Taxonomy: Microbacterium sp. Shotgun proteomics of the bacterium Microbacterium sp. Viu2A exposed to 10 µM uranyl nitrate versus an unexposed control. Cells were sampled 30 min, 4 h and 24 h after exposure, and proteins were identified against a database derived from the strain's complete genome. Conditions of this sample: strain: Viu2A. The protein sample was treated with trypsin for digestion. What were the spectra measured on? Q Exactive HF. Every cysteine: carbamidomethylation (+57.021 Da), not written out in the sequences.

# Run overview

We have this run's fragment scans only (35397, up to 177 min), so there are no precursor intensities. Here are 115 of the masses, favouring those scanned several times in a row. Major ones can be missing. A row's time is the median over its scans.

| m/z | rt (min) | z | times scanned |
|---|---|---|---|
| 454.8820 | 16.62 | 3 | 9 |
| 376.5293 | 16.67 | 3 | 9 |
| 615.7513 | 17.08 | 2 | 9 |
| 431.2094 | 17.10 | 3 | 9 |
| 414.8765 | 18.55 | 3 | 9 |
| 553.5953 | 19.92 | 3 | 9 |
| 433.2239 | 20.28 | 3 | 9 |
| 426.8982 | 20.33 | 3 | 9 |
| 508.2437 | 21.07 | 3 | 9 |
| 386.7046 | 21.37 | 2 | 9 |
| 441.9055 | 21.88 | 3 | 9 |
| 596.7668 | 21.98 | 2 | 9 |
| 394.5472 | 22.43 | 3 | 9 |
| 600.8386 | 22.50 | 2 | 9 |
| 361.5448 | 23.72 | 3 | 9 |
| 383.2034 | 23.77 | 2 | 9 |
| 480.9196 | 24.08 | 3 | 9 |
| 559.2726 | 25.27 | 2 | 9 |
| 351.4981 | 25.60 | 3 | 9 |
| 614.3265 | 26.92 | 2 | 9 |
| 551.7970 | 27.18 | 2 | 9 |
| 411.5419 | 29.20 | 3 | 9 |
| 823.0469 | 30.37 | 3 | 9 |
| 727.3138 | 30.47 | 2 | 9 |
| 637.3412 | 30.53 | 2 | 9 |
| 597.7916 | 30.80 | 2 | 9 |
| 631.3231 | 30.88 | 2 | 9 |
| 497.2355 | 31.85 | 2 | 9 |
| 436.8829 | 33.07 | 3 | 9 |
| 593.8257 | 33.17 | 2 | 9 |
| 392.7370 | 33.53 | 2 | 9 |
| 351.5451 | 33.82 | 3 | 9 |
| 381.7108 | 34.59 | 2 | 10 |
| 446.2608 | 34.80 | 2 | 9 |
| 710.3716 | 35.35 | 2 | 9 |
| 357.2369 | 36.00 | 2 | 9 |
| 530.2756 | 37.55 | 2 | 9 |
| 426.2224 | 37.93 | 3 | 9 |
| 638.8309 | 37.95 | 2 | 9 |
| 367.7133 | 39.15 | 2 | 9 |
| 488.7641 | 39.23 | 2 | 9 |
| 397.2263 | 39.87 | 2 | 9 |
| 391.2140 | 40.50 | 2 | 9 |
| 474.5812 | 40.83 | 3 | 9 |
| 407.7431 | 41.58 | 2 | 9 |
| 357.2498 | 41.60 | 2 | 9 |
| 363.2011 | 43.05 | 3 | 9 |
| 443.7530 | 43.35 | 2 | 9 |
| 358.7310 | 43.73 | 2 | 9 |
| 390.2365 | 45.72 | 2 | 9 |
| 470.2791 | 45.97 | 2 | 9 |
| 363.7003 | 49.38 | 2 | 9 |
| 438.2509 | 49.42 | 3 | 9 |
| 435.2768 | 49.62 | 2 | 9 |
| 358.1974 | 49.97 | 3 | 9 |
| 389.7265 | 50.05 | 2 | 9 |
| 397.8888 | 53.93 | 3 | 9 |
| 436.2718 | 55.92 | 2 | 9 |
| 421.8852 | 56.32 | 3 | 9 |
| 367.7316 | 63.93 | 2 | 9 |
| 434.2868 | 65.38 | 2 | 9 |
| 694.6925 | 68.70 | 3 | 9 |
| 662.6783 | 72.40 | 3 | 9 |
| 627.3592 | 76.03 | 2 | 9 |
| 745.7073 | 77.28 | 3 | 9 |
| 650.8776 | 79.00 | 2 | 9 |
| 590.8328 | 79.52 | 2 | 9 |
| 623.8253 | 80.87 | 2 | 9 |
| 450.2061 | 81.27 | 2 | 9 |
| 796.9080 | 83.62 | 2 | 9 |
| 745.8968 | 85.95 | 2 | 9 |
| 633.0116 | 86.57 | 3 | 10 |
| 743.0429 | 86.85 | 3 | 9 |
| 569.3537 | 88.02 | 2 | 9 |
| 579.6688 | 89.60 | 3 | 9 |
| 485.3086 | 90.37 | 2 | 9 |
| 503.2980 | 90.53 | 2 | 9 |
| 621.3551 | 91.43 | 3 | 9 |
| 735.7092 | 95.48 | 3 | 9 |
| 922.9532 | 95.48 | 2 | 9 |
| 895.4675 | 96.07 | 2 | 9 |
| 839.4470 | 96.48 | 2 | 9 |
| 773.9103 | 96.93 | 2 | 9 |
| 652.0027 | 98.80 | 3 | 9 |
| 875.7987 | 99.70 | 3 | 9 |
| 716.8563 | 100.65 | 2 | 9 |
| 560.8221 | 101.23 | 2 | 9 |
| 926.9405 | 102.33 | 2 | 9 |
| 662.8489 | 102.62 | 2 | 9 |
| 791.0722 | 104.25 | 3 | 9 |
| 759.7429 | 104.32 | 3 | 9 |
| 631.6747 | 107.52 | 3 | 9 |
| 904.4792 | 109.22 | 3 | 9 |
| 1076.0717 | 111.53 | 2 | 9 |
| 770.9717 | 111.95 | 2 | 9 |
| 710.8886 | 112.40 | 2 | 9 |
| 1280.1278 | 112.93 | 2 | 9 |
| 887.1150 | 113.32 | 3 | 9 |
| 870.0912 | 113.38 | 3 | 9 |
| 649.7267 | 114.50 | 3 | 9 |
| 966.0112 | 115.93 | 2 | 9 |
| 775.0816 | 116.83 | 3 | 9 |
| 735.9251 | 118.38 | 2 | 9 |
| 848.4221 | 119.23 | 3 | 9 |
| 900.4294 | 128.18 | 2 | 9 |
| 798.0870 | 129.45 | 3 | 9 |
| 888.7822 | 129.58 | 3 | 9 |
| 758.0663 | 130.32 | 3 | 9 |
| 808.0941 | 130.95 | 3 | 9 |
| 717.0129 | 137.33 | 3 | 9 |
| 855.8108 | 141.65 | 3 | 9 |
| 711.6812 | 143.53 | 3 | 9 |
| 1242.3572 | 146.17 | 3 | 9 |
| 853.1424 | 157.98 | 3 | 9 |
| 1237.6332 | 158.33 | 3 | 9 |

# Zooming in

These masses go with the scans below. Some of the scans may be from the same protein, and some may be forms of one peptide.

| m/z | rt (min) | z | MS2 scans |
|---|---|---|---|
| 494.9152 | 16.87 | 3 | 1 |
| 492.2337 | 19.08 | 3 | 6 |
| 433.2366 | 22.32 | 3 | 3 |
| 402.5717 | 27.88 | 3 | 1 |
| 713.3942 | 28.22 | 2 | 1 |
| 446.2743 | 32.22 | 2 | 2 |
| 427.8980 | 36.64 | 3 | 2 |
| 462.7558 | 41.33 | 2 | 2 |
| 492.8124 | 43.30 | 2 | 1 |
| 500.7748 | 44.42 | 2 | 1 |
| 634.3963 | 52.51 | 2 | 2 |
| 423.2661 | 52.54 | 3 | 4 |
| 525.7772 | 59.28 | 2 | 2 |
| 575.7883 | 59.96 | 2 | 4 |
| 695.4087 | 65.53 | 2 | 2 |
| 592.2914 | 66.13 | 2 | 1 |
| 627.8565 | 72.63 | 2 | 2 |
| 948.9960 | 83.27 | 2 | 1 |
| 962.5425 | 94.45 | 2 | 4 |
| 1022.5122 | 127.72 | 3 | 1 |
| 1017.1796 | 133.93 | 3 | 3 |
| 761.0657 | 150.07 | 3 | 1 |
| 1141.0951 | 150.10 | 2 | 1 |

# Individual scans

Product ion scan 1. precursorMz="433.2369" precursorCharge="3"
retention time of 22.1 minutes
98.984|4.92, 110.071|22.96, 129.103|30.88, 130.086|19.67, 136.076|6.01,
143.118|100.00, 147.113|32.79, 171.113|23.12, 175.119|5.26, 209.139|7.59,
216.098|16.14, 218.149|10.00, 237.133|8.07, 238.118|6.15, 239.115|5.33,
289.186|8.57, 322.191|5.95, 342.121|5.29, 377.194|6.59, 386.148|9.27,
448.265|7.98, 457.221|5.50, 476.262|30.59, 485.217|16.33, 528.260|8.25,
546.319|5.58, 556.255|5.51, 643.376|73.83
Interpretation: AVM[+15.9949]THVPGTVAAK
Chance of being right: 99%
Alternative assignments: nothing close
From: 4-hydroxy-tetrahydrodipicolinate synthase (dapA, A0ACD4B237, Microbacterium maritypicum)
Annotated peaks: 110.071 = immonium H; 129.103 = y1-H2O+; 130.086 = y1-NH3+; 143.118 = a2+; 147.113 = y1+; 171.113 = b2+; 209.139 = HV-CO internal; 218.149 = y2+; 237.133 = HV internal; 239.115 = TH internal; 289.186 = y3+; 322.191 = y7++; 386.148 = M[+15.9949]TH internal; 485.217 = VM[+15.9949]TH internal; 528.260 = a5+; 546.319 = y6+; 556.255 = b5+; 643.376 = y7+

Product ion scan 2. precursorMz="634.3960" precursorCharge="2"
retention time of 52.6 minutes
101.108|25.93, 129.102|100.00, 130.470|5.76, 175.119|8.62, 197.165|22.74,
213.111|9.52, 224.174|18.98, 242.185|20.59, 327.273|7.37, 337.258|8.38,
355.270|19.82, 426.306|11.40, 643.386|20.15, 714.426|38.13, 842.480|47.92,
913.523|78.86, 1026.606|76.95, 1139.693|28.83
Interpretation: KLIAQAAQGVLR
Chance of being right: 99%
Alternative assignments: nothing close
From: NAD-dependent succinate-semialdehyde dehydrogenase (NMQ05_14295, A0ACD4B3R4, Microbacterium maritypicum)
Annotated peaks: 101.108 = a1+; 175.119 = y1+; 224.174 = b2-H2O+; 242.185 = b2+; 327.273 = a3+; 337.258 = b3-H2O+; 355.270 = b3+; 426.306 = b4+; 643.386 = y6+; 714.426 = y7+; 842.480 = y8+; 913.523 = y9+; 1026.606 = y10+; 1139.693 = y11+

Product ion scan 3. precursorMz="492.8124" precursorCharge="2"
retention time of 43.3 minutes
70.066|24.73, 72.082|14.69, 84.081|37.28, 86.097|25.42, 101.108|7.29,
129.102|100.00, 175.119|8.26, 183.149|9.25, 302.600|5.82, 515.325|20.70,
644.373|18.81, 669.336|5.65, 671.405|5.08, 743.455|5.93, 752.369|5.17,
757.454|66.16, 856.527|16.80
Interpretation: KVIEAVLGR
Chance of being right: 99%
Alternative assignments: nothing close
From: Penicillin-binding transpeptidase domain-containing protein (PWF71_00160, A0AAJ6ANG7, Microbacterium maritypicum)
Annotated peaks: 72.082 = immonium V; 84.081 = immonium K-NH3; 86.097 = immonium L/I; 101.108 = a1+; 175.119 = y1+; 515.325 = y5+; 644.373 = y6+; 757.454 = y7+; 856.527 = y8+

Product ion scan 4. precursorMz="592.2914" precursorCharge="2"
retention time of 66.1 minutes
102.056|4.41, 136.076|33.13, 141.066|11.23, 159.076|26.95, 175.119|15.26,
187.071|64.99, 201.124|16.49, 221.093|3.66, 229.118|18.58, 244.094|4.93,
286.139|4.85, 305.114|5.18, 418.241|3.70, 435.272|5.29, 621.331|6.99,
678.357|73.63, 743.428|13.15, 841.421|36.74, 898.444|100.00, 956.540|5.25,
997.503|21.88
Interpretation: GEVGYGGEFLR
Chance of being right: 99%
Alternative assignments: nothing close
From: NAD-dependent succinate-semialdehyde dehydrogenase (NMQ05_14295, A0ACD4B3R4, Microbacterium maritypicum)
Annotated peaks: 102.056 = immonium E; 136.076 = immonium Y; 159.076 = a2+; 175.119 = y1+; 187.071 = b2+; 201.124 = EV-CO internal; 221.093 = GY internal; 229.118 = EV internal; 244.094 = GGE internal; 286.139 = b3+; 418.241 = y3-NH3+; 435.272 = y3+; 621.331 = y5+; 678.357 = y6+; 841.421 = y7+; 898.444 = y8+; 997.503 = y9+

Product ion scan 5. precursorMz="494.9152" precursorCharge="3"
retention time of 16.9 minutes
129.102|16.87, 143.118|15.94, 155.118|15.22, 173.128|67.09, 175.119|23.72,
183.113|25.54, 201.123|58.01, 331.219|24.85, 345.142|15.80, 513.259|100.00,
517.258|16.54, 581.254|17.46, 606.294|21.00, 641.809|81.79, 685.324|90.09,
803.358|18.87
Interpretation: ISAGEPGGPQEERR
Chance of being right: 90%
Alternative assignments: nothing close
From: DNA 3'-5' helicase (PWF71_04700, A0AAJ5VD16, Microbacterium maritypicum)
Annotated peaks: 173.128 = a2+; 175.119 = y1+; 183.113 = b2-H2O+; 201.123 = b2+; 331.219 = y2+; 345.142 = SAGE internal; 513.259 = y9++; 606.294 = y11++; 641.809 = y12++; 685.324 = y13++

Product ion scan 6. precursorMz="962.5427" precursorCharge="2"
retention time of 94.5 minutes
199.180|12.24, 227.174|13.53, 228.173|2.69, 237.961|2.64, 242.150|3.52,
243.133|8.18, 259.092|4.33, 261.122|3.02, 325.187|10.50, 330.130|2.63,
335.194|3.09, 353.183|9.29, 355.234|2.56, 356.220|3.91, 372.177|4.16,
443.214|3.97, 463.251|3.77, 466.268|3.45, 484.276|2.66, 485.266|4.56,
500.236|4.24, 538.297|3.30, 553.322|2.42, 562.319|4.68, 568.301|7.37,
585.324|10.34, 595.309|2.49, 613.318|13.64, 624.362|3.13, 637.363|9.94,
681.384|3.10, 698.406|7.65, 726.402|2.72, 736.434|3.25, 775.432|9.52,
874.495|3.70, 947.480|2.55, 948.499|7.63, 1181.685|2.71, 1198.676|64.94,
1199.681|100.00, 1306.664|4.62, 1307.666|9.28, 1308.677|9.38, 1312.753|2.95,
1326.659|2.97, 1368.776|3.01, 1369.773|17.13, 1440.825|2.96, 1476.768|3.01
Interpretation: LLEEAGLPAGVVNVVQTSK
Chance of being right: 99%
Alternative assignments: nothing close
From: NAD-dependent succinate-semialdehyde dehydrogenase (NMQ05_14295, A0ACD4B3R4, Microbacterium maritypicum)
Annotated peaks: 199.180 = a2+; 227.174 = b2+; 242.150 = AGL internal; 325.187 = PAGV internal; 330.130 = EEA internal; 335.194 = y3+; 356.220 = b3+; 372.177 = LEE internal; 443.214 = LEEA internal; 463.251 = y4+; 485.266 = b4+; 538.297 = PAGVVN internal; 562.319 = y5+; 585.324 = a6+; 595.309 = b6-H2O+; 613.318 = b6+; 698.406 = a7+; 726.402 = b7+; 775.432 = y7+; 874.495 = y8+; 1198.676 = y12+; 1368.776 = y14+

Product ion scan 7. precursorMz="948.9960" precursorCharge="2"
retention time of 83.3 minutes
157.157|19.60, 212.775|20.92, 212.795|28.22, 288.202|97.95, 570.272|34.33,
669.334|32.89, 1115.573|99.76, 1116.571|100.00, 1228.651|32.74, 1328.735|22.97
Interpretation: GFEVHVLPQSATIDDIR
Chance of being right: 90%
Alternative assignments: nothing close
From: Carbamoyl phosphate synthase small chain (carA, A0AAD3X6U0, Microbacterium maritypicum)
Annotated peaks: 288.202 = y2+; 570.272 = b5+; 669.334 = b6+; 1115.573 = y10+; 1116.571 = y10+ 13C; 1228.651 = y11+

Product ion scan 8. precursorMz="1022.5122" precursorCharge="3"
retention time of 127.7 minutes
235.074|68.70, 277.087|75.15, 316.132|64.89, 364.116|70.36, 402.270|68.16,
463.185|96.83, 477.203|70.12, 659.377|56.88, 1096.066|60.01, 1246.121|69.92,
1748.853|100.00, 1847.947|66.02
Interpretation: VSM[+15.9949]ELGGNAPFVVFDDADLDKAVEGALAAK
Chance of being right: 60%
Alternative assignments: something else - 40%
From: NAD-dependent succinate-semialdehyde dehydrogenase (NMQ05_14295, A0ACD4B3R4, Microbacterium maritypicum), if the peptide is right
Annotated peaks: 235.074 = SM[+15.9949] internal; 277.087 = M[+15.9949]E internal; 316.132 = b3-H2O+; 364.116 = SM[+15.9949]E internal; 402.270 = y4+; 463.185 = b4+; 477.203 = SM[+15.9949]EL internal; 659.377 = y7+; 1096.066 = y21++; 1748.853 = y17+; 1847.947 = y18+

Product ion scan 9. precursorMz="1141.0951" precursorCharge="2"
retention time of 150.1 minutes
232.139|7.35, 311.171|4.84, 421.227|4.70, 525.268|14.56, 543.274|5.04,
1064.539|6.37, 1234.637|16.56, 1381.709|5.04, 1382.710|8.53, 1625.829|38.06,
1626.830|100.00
Interpretation: SVLDAGLPFFGICFGNQLLGR
Chance of being right: 90%
Alternative assignments: nothing close
From: Carbamoyl phosphate synthase small chain (carA, A0AAD3X6U0, Microbacterium maritypicum)
Annotated peaks: 232.139 = y2+; 525.268 = b6-H2O+; 543.274 = b6+; 1064.539 = y9+; 1234.637 = y11+; 1381.709 = y12+; 1625.829 = y14+

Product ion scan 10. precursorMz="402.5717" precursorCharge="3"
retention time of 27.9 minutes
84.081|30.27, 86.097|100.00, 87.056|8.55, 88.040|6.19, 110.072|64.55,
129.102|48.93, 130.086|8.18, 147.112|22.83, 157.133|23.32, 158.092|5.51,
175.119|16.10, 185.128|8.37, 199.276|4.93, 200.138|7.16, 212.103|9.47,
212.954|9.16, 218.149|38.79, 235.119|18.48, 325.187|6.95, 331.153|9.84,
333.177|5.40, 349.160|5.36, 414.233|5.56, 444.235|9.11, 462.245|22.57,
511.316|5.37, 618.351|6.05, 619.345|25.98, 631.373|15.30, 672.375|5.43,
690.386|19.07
Interpretation: HPNILAVKDAK
Chance of being right: 99%
Alternative assignments: nothing close
From: 4-hydroxy-tetrahydrodipicolinate synthase (dapA, A0ACD4B237, Microbacterium maritypicum)
Annotated peaks: 84.081 = immonium K-NH3; 86.097 = immonium L/I; 87.056 = immonium N; 88.040 = immonium D; 110.072 = immonium H; 129.102 = y1-H2O+; 130.086 = y1-NH3+; 147.112 = y1+; 157.133 = LA-CO internal; 185.128 = LA internal; 200.138 = y2-H2O+; 212.103 = PN internal; 218.149 = y2+; 235.119 = b2+; 325.187 = PNI internal; 331.153 = b3-H2O+; 333.177 = y3+; 349.160 = b3+; 414.233 = AVKD internal; 444.235 = b4-H2O+; 462.245 = b4+; 631.373 = y6+

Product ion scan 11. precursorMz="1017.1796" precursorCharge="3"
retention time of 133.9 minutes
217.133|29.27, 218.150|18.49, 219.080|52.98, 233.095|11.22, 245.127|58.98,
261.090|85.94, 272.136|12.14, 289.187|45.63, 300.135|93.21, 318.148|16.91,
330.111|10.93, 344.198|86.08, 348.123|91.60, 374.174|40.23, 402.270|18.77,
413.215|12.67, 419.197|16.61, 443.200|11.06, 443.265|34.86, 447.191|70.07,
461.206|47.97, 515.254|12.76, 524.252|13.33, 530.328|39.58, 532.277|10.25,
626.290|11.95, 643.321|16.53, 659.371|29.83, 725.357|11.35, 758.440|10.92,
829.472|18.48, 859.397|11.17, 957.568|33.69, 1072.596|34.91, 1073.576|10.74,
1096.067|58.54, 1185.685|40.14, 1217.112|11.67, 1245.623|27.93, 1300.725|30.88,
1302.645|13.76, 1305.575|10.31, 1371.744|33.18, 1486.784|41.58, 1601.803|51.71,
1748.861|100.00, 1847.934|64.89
Interpretation: VSMELGGNAPFVVFDDADLDKAVEGALAAK
Chance of being right: 99%
Alternative assignments: nothing close
From: NAD-dependent succinate-semialdehyde dehydrogenase (NMQ05_14295, A0ACD4B3R4, Microbacterium maritypicum)
Annotated peaks: 217.133 = PF-CO internal; 218.150 = y2+; 219.080 = SM internal; 233.095 = ME-CO internal; 245.127 = PF internal; 261.090 = ME internal; 289.187 = y3+; 300.135 = b3-H2O+; 318.148 = b3+; 330.111 = SME-H2O internal; 344.198 = PFV internal; 348.123 = SME internal; 374.174 = MEL internal; 402.270 = y4+; 419.197 = a4+; 443.265 = PFVV internal; 447.191 = b4+; 461.206 = SMEL internal; 530.328 = y6+; 659.371 = y7+; 758.440 = y8+; 829.472 = y9+; 859.397 = b9+; 957.568 = y10+; 1072.596 = y11+; 1096.067 = y21++; 1185.685 = y12+; 1217.112 = y24++; 1245.623 = y25++; 1371.744 = y14+; 1486.784 = y15+; 1601.803 = y16+; 1748.861 = y17+; 1847.934 = y18+

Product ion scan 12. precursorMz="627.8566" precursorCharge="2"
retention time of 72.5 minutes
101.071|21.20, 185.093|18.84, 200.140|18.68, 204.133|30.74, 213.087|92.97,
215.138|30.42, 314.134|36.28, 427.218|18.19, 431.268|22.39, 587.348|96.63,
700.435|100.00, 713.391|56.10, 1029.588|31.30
Interpretation: GAPDTIIGVNIGK
Chance of being right: 90%
Alternative assignments: nothing close
From: Dihydroorotate dehydrogenase (quinone) (pyrD, A0AAD3X5C2, Microbacterium maritypicum)
Annotated peaks: 101.071 = a2+; 185.093 = PD-CO internal; 204.133 = y2+; 213.087 = PD internal; 215.138 = TI internal; 314.134 = PDT internal; 427.218 = PDTI internal; 587.348 = y6+; 700.435 = y7+; 1029.588 = y10+

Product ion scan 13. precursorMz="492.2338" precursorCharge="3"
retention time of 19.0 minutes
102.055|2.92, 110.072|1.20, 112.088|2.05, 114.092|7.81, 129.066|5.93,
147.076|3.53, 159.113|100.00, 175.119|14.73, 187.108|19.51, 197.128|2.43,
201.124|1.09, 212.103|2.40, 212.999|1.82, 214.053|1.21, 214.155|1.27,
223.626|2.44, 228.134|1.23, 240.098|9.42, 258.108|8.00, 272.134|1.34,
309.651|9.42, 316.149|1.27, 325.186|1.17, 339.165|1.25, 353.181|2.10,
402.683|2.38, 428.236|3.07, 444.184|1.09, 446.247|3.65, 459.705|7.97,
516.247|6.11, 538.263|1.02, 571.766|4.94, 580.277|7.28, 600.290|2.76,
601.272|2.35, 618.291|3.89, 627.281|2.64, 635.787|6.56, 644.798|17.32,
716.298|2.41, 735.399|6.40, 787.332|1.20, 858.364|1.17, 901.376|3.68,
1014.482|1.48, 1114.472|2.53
Interpretation: SVEQINADGDRDR
Chance of being right: 99%
Alternative assignments: nothing close
From: ATP-dependent Clp protease proteolytic subunit (NMQ05_07515, A0ACD4B9Y4, Microbacterium maritypicum)
Annotated peaks: 102.055 = immonium E; 112.088 = immonium R-NH3; 159.113 = a2+; 175.119 = y1+; 187.108 = b2+; 223.626 = y3++; 228.134 = IN internal; 240.098 = EQ-H2O internal; 258.108 = EQ internal; 272.134 = y2-H2O+; 309.651 = y5++; 316.149 = b3+; 402.683 = y7++; 428.236 = y3-H2O+; 444.184 = DGDR internal; 446.247 = y3+; 459.705 = y8++; 516.247 = y9++; 571.766 = y10-NH3++; 580.277 = y10++; 600.290 = y5-H2O+; 601.272 = y5-NH3+; 618.291 = y5+; 635.787 = y11-H2O++; 644.798 = y11++; 716.298 = y6-NH3+; 787.332 = y7-NH3+; 901.376 = y8-NH3+

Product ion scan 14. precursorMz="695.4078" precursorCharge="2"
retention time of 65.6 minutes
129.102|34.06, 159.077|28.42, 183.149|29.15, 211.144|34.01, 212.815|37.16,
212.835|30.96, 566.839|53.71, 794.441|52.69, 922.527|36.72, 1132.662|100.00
Interpretation: TGVPIKYETILR
Chance of being right: 90%
Alternative assignments: nothing close
From: 4-hydroxy-tetrahydrodipicolinate synthase (dapA, A0ACD4B237, Microbacterium maritypicum)
Annotated peaks: 159.077 = b2+; 183.149 = PI-CO internal; 211.144 = PI internal; 566.839 = y9++; 794.441 = y6+; 922.527 = y7+; 1132.662 = y9+

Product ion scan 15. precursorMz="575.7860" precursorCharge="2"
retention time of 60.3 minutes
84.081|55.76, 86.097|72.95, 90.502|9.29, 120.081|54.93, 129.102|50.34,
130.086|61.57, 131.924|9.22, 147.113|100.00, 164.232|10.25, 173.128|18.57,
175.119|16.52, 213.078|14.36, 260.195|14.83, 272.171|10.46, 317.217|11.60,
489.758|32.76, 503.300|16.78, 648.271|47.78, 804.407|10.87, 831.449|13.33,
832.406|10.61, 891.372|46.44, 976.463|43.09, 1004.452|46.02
Interpretation: GDFGRDWGLK
Chance of being right: 99%
Alternative assignments: nothing close
From: Nucleoside-diphosphate kinase (ndk, A0ACD4BAJ8, Microbacterium maritypicum)
Annotated peaks: 84.081 = immonium K-NH3; 86.097 = immonium L/I; 120.081 = immonium F; 129.102 = y1-H2O+; 130.086 = y1-NH3+; 147.113 = y1+; 260.195 = y2+; 317.217 = y3+; 489.758 = y8++; 503.300 = y4+; 648.271 = b6+; 831.449 = y7+; 891.372 = b8+; 976.463 = a9+; 1004.452 = b9+

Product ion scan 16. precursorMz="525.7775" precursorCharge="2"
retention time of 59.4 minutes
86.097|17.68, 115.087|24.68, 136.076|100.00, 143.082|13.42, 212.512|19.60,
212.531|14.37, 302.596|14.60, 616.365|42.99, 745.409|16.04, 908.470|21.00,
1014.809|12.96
Interpretation: AAYEALDGLK
Chance of being right: 90%
Alternative assignments: nothing close
From: Penicillin-binding transpeptidase domain-containing protein (PWF71_00160, A0AAJ6ANG7, Microbacterium maritypicum)
Annotated peaks: 86.097 = immonium L/I; 115.087 = a2+; 136.076 = immonium Y; 143.082 = b2+; 616.365 = y6+; 745.409 = y7+; 908.470 = y8+

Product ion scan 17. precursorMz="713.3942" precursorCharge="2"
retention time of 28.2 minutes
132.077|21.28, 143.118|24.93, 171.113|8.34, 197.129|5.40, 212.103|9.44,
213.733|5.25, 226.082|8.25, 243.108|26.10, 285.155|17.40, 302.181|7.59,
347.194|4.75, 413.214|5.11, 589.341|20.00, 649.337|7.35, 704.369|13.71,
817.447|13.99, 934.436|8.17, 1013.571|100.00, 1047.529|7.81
Interpretation: GINQPVLDKQTGR
Chance of being right: 99%
Alternative assignments: nothing close
From: Carbamoyl phosphate synthase small chain (carA, A0AAD3X6U0, Microbacterium maritypicum)
Annotated peaks: 143.118 = a2+; 171.113 = b2+; 197.129 = PV internal; 243.108 = NQ internal; 285.155 = b3+; 413.214 = b4+; 589.341 = y5+; 704.369 = y6+; 817.447 = y7+; 1013.571 = y9+

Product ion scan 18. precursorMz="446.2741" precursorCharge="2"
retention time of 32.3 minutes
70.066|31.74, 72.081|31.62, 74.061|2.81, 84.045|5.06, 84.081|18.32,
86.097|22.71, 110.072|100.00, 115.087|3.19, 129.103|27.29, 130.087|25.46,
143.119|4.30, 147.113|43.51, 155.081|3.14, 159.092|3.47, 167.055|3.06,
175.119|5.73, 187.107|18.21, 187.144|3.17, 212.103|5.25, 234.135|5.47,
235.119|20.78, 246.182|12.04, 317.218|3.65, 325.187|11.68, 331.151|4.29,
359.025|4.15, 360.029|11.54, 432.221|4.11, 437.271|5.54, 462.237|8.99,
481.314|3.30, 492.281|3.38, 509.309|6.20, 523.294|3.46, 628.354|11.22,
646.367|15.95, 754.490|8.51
Compared with scan 10, the neutral mass is about 314.16 Da lighter. The peaks in common include that scan's b2+, b4+ and y1+. Moved by the same mass: scan 10's y6+ to 317.218 (y3+ here).
Interpretation: HPNILAVK
Chance of being right: 99%
Alternative assignments: nothing close
From: 4-hydroxy-tetrahydrodipicolinate synthase (dapA, A0ACD4B237, Microbacterium maritypicum)
Annotated peaks: 70.066 = immonium P; 72.081 = immonium V; 84.081 = immonium K-NH3; 86.097 = immonium L/I; 110.072 = immonium H; 129.103 = y1-H2O+; 130.087 = y1-NH3+; 147.113 = y1+; 212.103 = PN internal; 235.119 = b2+; 246.182 = y2+; 317.218 = y3+; 325.187 = PNI internal; 331.151 = b3-H2O+; 437.271 = parent-H2O++; 462.237 = b4+; 509.309 = PNILA internal; 628.354 = b6-H2O+; 646.367 = b6+; 754.490 = y7+

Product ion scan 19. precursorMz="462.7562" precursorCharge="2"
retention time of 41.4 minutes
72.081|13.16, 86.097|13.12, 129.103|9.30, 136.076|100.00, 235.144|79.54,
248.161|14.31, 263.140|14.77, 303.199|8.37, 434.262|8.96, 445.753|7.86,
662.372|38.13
Interpretation: YVIDSVTK
Chance of being right: 90%
Alternative assignments: nothing close
From: Ribonuclease H (rnhA, A0AAJ6ARC2, Microbacterium maritypicum)
Annotated peaks: 72.081 = immonium V; 86.097 = immonium L/I; 129.103 = y1-H2O+; 136.076 = immonium Y; 235.144 = a2+; 248.161 = y2+; 263.140 = b2+; 434.262 = y4+; 662.372 = y6+

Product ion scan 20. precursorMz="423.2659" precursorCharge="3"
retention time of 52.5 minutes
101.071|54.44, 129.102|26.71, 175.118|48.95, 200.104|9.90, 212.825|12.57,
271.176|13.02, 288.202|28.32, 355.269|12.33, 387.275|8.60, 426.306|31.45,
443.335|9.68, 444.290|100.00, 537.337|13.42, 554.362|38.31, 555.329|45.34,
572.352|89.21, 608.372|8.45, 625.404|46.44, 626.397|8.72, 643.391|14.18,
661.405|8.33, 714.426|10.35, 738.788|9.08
Same neutral mass as scan 2, at another charge and at about the same time. Recurring here: that scan's b3+, b4+, y1+, y6+ and y7+.
Interpretation: KLIAQAAQGVLR
Chance of being right: 99%
Alternative assignments: nothing close
From: NAD-dependent succinate-semialdehyde dehydrogenase (NMQ05_14295, A0ACD4B3R4, Microbacterium maritypicum)
Annotated peaks: 101.071 = immonium Q; 175.118 = y1+; 200.104 = AQ internal; 271.176 = y2-NH3+; 288.202 = y2+; 355.269 = b3+; 387.275 = y3+; 426.306 = b4+; 444.290 = y4+; 537.337 = b5-NH3+; 554.362 = b5+; 555.329 = y5-NH3+; 572.352 = y5+; 608.372 = b6-NH3+; 625.404 = b6+; 643.391 = y6+; 714.426 = y7+

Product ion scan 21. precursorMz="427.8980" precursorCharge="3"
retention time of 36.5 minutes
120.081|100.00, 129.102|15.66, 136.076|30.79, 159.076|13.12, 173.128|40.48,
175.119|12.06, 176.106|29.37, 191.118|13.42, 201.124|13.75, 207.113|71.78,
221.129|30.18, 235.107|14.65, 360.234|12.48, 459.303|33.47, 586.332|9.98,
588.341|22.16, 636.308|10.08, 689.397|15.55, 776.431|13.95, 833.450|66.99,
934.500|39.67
Interpretation: LSFTGSTEVGRK
Chance of being right: 99%
Alternative assignments: nothing close
From: NAD-dependent succinate-semialdehyde dehydrogenase (NMQ05_14295, A0ACD4B3R4, Microbacterium maritypicum)
Annotated peaks: 120.081 = immonium F; 129.102 = y1-H2O+; 159.076 = TG internal; 173.128 = a2+; 201.124 = b2+; 207.113 = SF-CO internal; 235.107 = SF internal; 360.234 = y3+; 459.303 = y4+; 588.341 = y5+; 689.397 = y6+; 776.431 = y7+; 833.450 = y8+; 934.500 = y9+

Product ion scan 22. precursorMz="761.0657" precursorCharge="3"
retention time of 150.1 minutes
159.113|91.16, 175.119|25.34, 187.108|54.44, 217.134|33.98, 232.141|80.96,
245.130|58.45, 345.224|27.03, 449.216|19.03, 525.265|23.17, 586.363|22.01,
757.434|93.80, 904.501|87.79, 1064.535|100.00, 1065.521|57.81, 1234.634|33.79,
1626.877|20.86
Same neutral mass as scan 9, at another charge and at about the same time. Shared peaks include that scan's y2+, y9+ and y11+.
Interpretation: SVLDAGLPFFGICFGNQLLGR
Chance of being right: 90%
Alternative assignments: nothing close
From: Carbamoyl phosphate synthase small chain (carA, A0AAD3X6U0, Microbacterium maritypicum)
Annotated peaks: 159.113 = a2+; 175.119 = y1+; 187.108 = b2+; 217.134 = PF-CO internal; 232.141 = y2+; 245.130 = PF internal; 345.224 = y3+; 449.216 = PFFG internal; 525.265 = b6-H2O+; 586.363 = y5+; 757.434 = y7+; 904.501 = y8+; 1064.535 = y9+; 1234.634 = y11+

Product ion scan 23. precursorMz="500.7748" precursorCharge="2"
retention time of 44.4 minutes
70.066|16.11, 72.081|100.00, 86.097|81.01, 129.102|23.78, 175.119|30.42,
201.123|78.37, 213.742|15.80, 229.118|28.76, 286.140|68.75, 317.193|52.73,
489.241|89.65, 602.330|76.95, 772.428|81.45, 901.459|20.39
Interpretation: VEGLIGDAAR
Chance of being right: 99%
Alternative assignments: nothing close
From: DNA 3'-5' helicase (PWF71_04700, A0AAJ5VD16, Microbacterium maritypicum)
Annotated peaks: 72.081 = immonium V; 86.097 = immonium L/I; 175.119 = y1+; 201.123 = a2+; 229.118 = b2+; 286.140 = b3+; 317.193 = y3+; 489.241 = y5+; 602.330 = y6+; 772.428 = y8+

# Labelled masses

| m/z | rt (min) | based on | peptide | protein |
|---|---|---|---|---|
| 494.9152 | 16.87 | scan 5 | ISAGEPGGPQEERR | DNA 3'-5' helicase (A0AAJ5VD16) |
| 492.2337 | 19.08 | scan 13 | SVEQINADGDRDR | ATP-dependent Clp protease proteolytic subunit (A0ACD4B9Y4) |
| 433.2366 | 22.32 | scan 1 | AVM[+15.9949]THVPGTVAAK | dapA |
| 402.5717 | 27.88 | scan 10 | HPNILAVKDAK | dapA |
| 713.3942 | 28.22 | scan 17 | GINQPVLDKQTGR | carA |
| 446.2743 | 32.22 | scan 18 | HPNILAVK | dapA |
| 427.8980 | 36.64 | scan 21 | LSFTGSTEVGRK | NAD-dependent succinate-semialdehyde dehydrogenase (A0ACD4B3R4) |
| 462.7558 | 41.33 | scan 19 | YVIDSVTK | rnhA |
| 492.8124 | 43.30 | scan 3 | KVIEAVLGR | Penicillin-binding transpeptidase domain-containing protein (A0AAJ6ANG7) |
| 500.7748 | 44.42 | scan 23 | VEGLIGDAAR | DNA 3'-5' helicase (A0AAJ5VD16) |
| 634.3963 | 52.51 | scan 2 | KLIAQAAQGVLR | NAD-dependent succinate-semialdehyde dehydrogenase (A0ACD4B3R4) |
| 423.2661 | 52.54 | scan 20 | KLIAQAAQGVLR | NAD-dependent succinate-semialdehyde dehydrogenase (A0ACD4B3R4) |
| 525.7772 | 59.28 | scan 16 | AAYEALDGLK | Penicillin-binding transpeptidase domain-containing protein (A0AAJ6ANG7) |
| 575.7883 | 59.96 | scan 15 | GDFGRDWGLK | ndk |
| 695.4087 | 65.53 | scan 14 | TGVPIKYETILR | dapA |
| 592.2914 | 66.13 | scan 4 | GEVGYGGEFLR | NAD-dependent succinate-semialdehyde dehydrogenase (A0ACD4B3R4) |
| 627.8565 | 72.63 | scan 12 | GAPDTIIGVNIGK | pyrD |
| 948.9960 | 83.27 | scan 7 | GFEVHVLPQSATIDDIR | carA |
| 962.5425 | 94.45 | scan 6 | LLEEAGLPAGVVNVVQTSK | NAD-dependent succinate-semialdehyde dehydrogenase (A0ACD4B3R4) |
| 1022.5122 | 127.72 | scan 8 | VSM[+15.9949]ELGGNAPFVVFDDADLDKAVEGALAAK (uncertain) | NAD-dependent succinate-semialdehyde dehydrogenase (A0ACD4B3R4), if the peptide is right |
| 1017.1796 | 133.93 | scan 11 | VSMELGGNAPFVVFDDADLDKAVEGALAAK | NAD-dependent succinate-semialdehyde dehydrogenase (A0ACD4B3R4) |
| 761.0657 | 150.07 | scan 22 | SVLDAGLPFFGICFGNQLLGR | carA |
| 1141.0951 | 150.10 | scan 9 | SVLDAGLPFFGICFGNQLLGR | carA |

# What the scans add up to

- Scans 1, 10, 14 and 18: 4 peptides of 4-hydroxy-tetrahydrodipicolinate synthase (dapA, A0ACD4B237, Microbacterium maritypicum). These scans cover residues 145-156, 160-170 and 246-258 of its 325 residues.
- Scans 2, 4, 6, 11, 20 and 21: 5 peptides of NAD-dependent succinate-semialdehyde dehydrogenase (NMQ05_14295, A0ACD4B3R4, Microbacterium maritypicum). These scans cover residues 111-121, 199-217 and 234-286 of its 488 residues. Scan 8 may belong here too.
- Scans 3 and 16: 2 peptides of Penicillin-binding transpeptidase domain-containing protein (PWF71_00160, A0AAJ6ANG7, Microbacterium maritypicum). These scans cover residues 146-155 and 476-484 of its 484 residues.
- Scans 5 and 23: 2 peptides of DNA 3'-5' helicase (PWF71_04700, A0AAJ5VD16, Microbacterium maritypicum). These scans cover residues 93-102 and 643-656 of its 824 residues.
- Scans 7, 9, 17 and 22: 3 peptides of Carbamoyl phosphate synthase small chain (carA, A0AAD3X6U0, Microbacterium maritypicum). These scans cover residues 215-231, 259-279 and 294-306 of its 392 residues.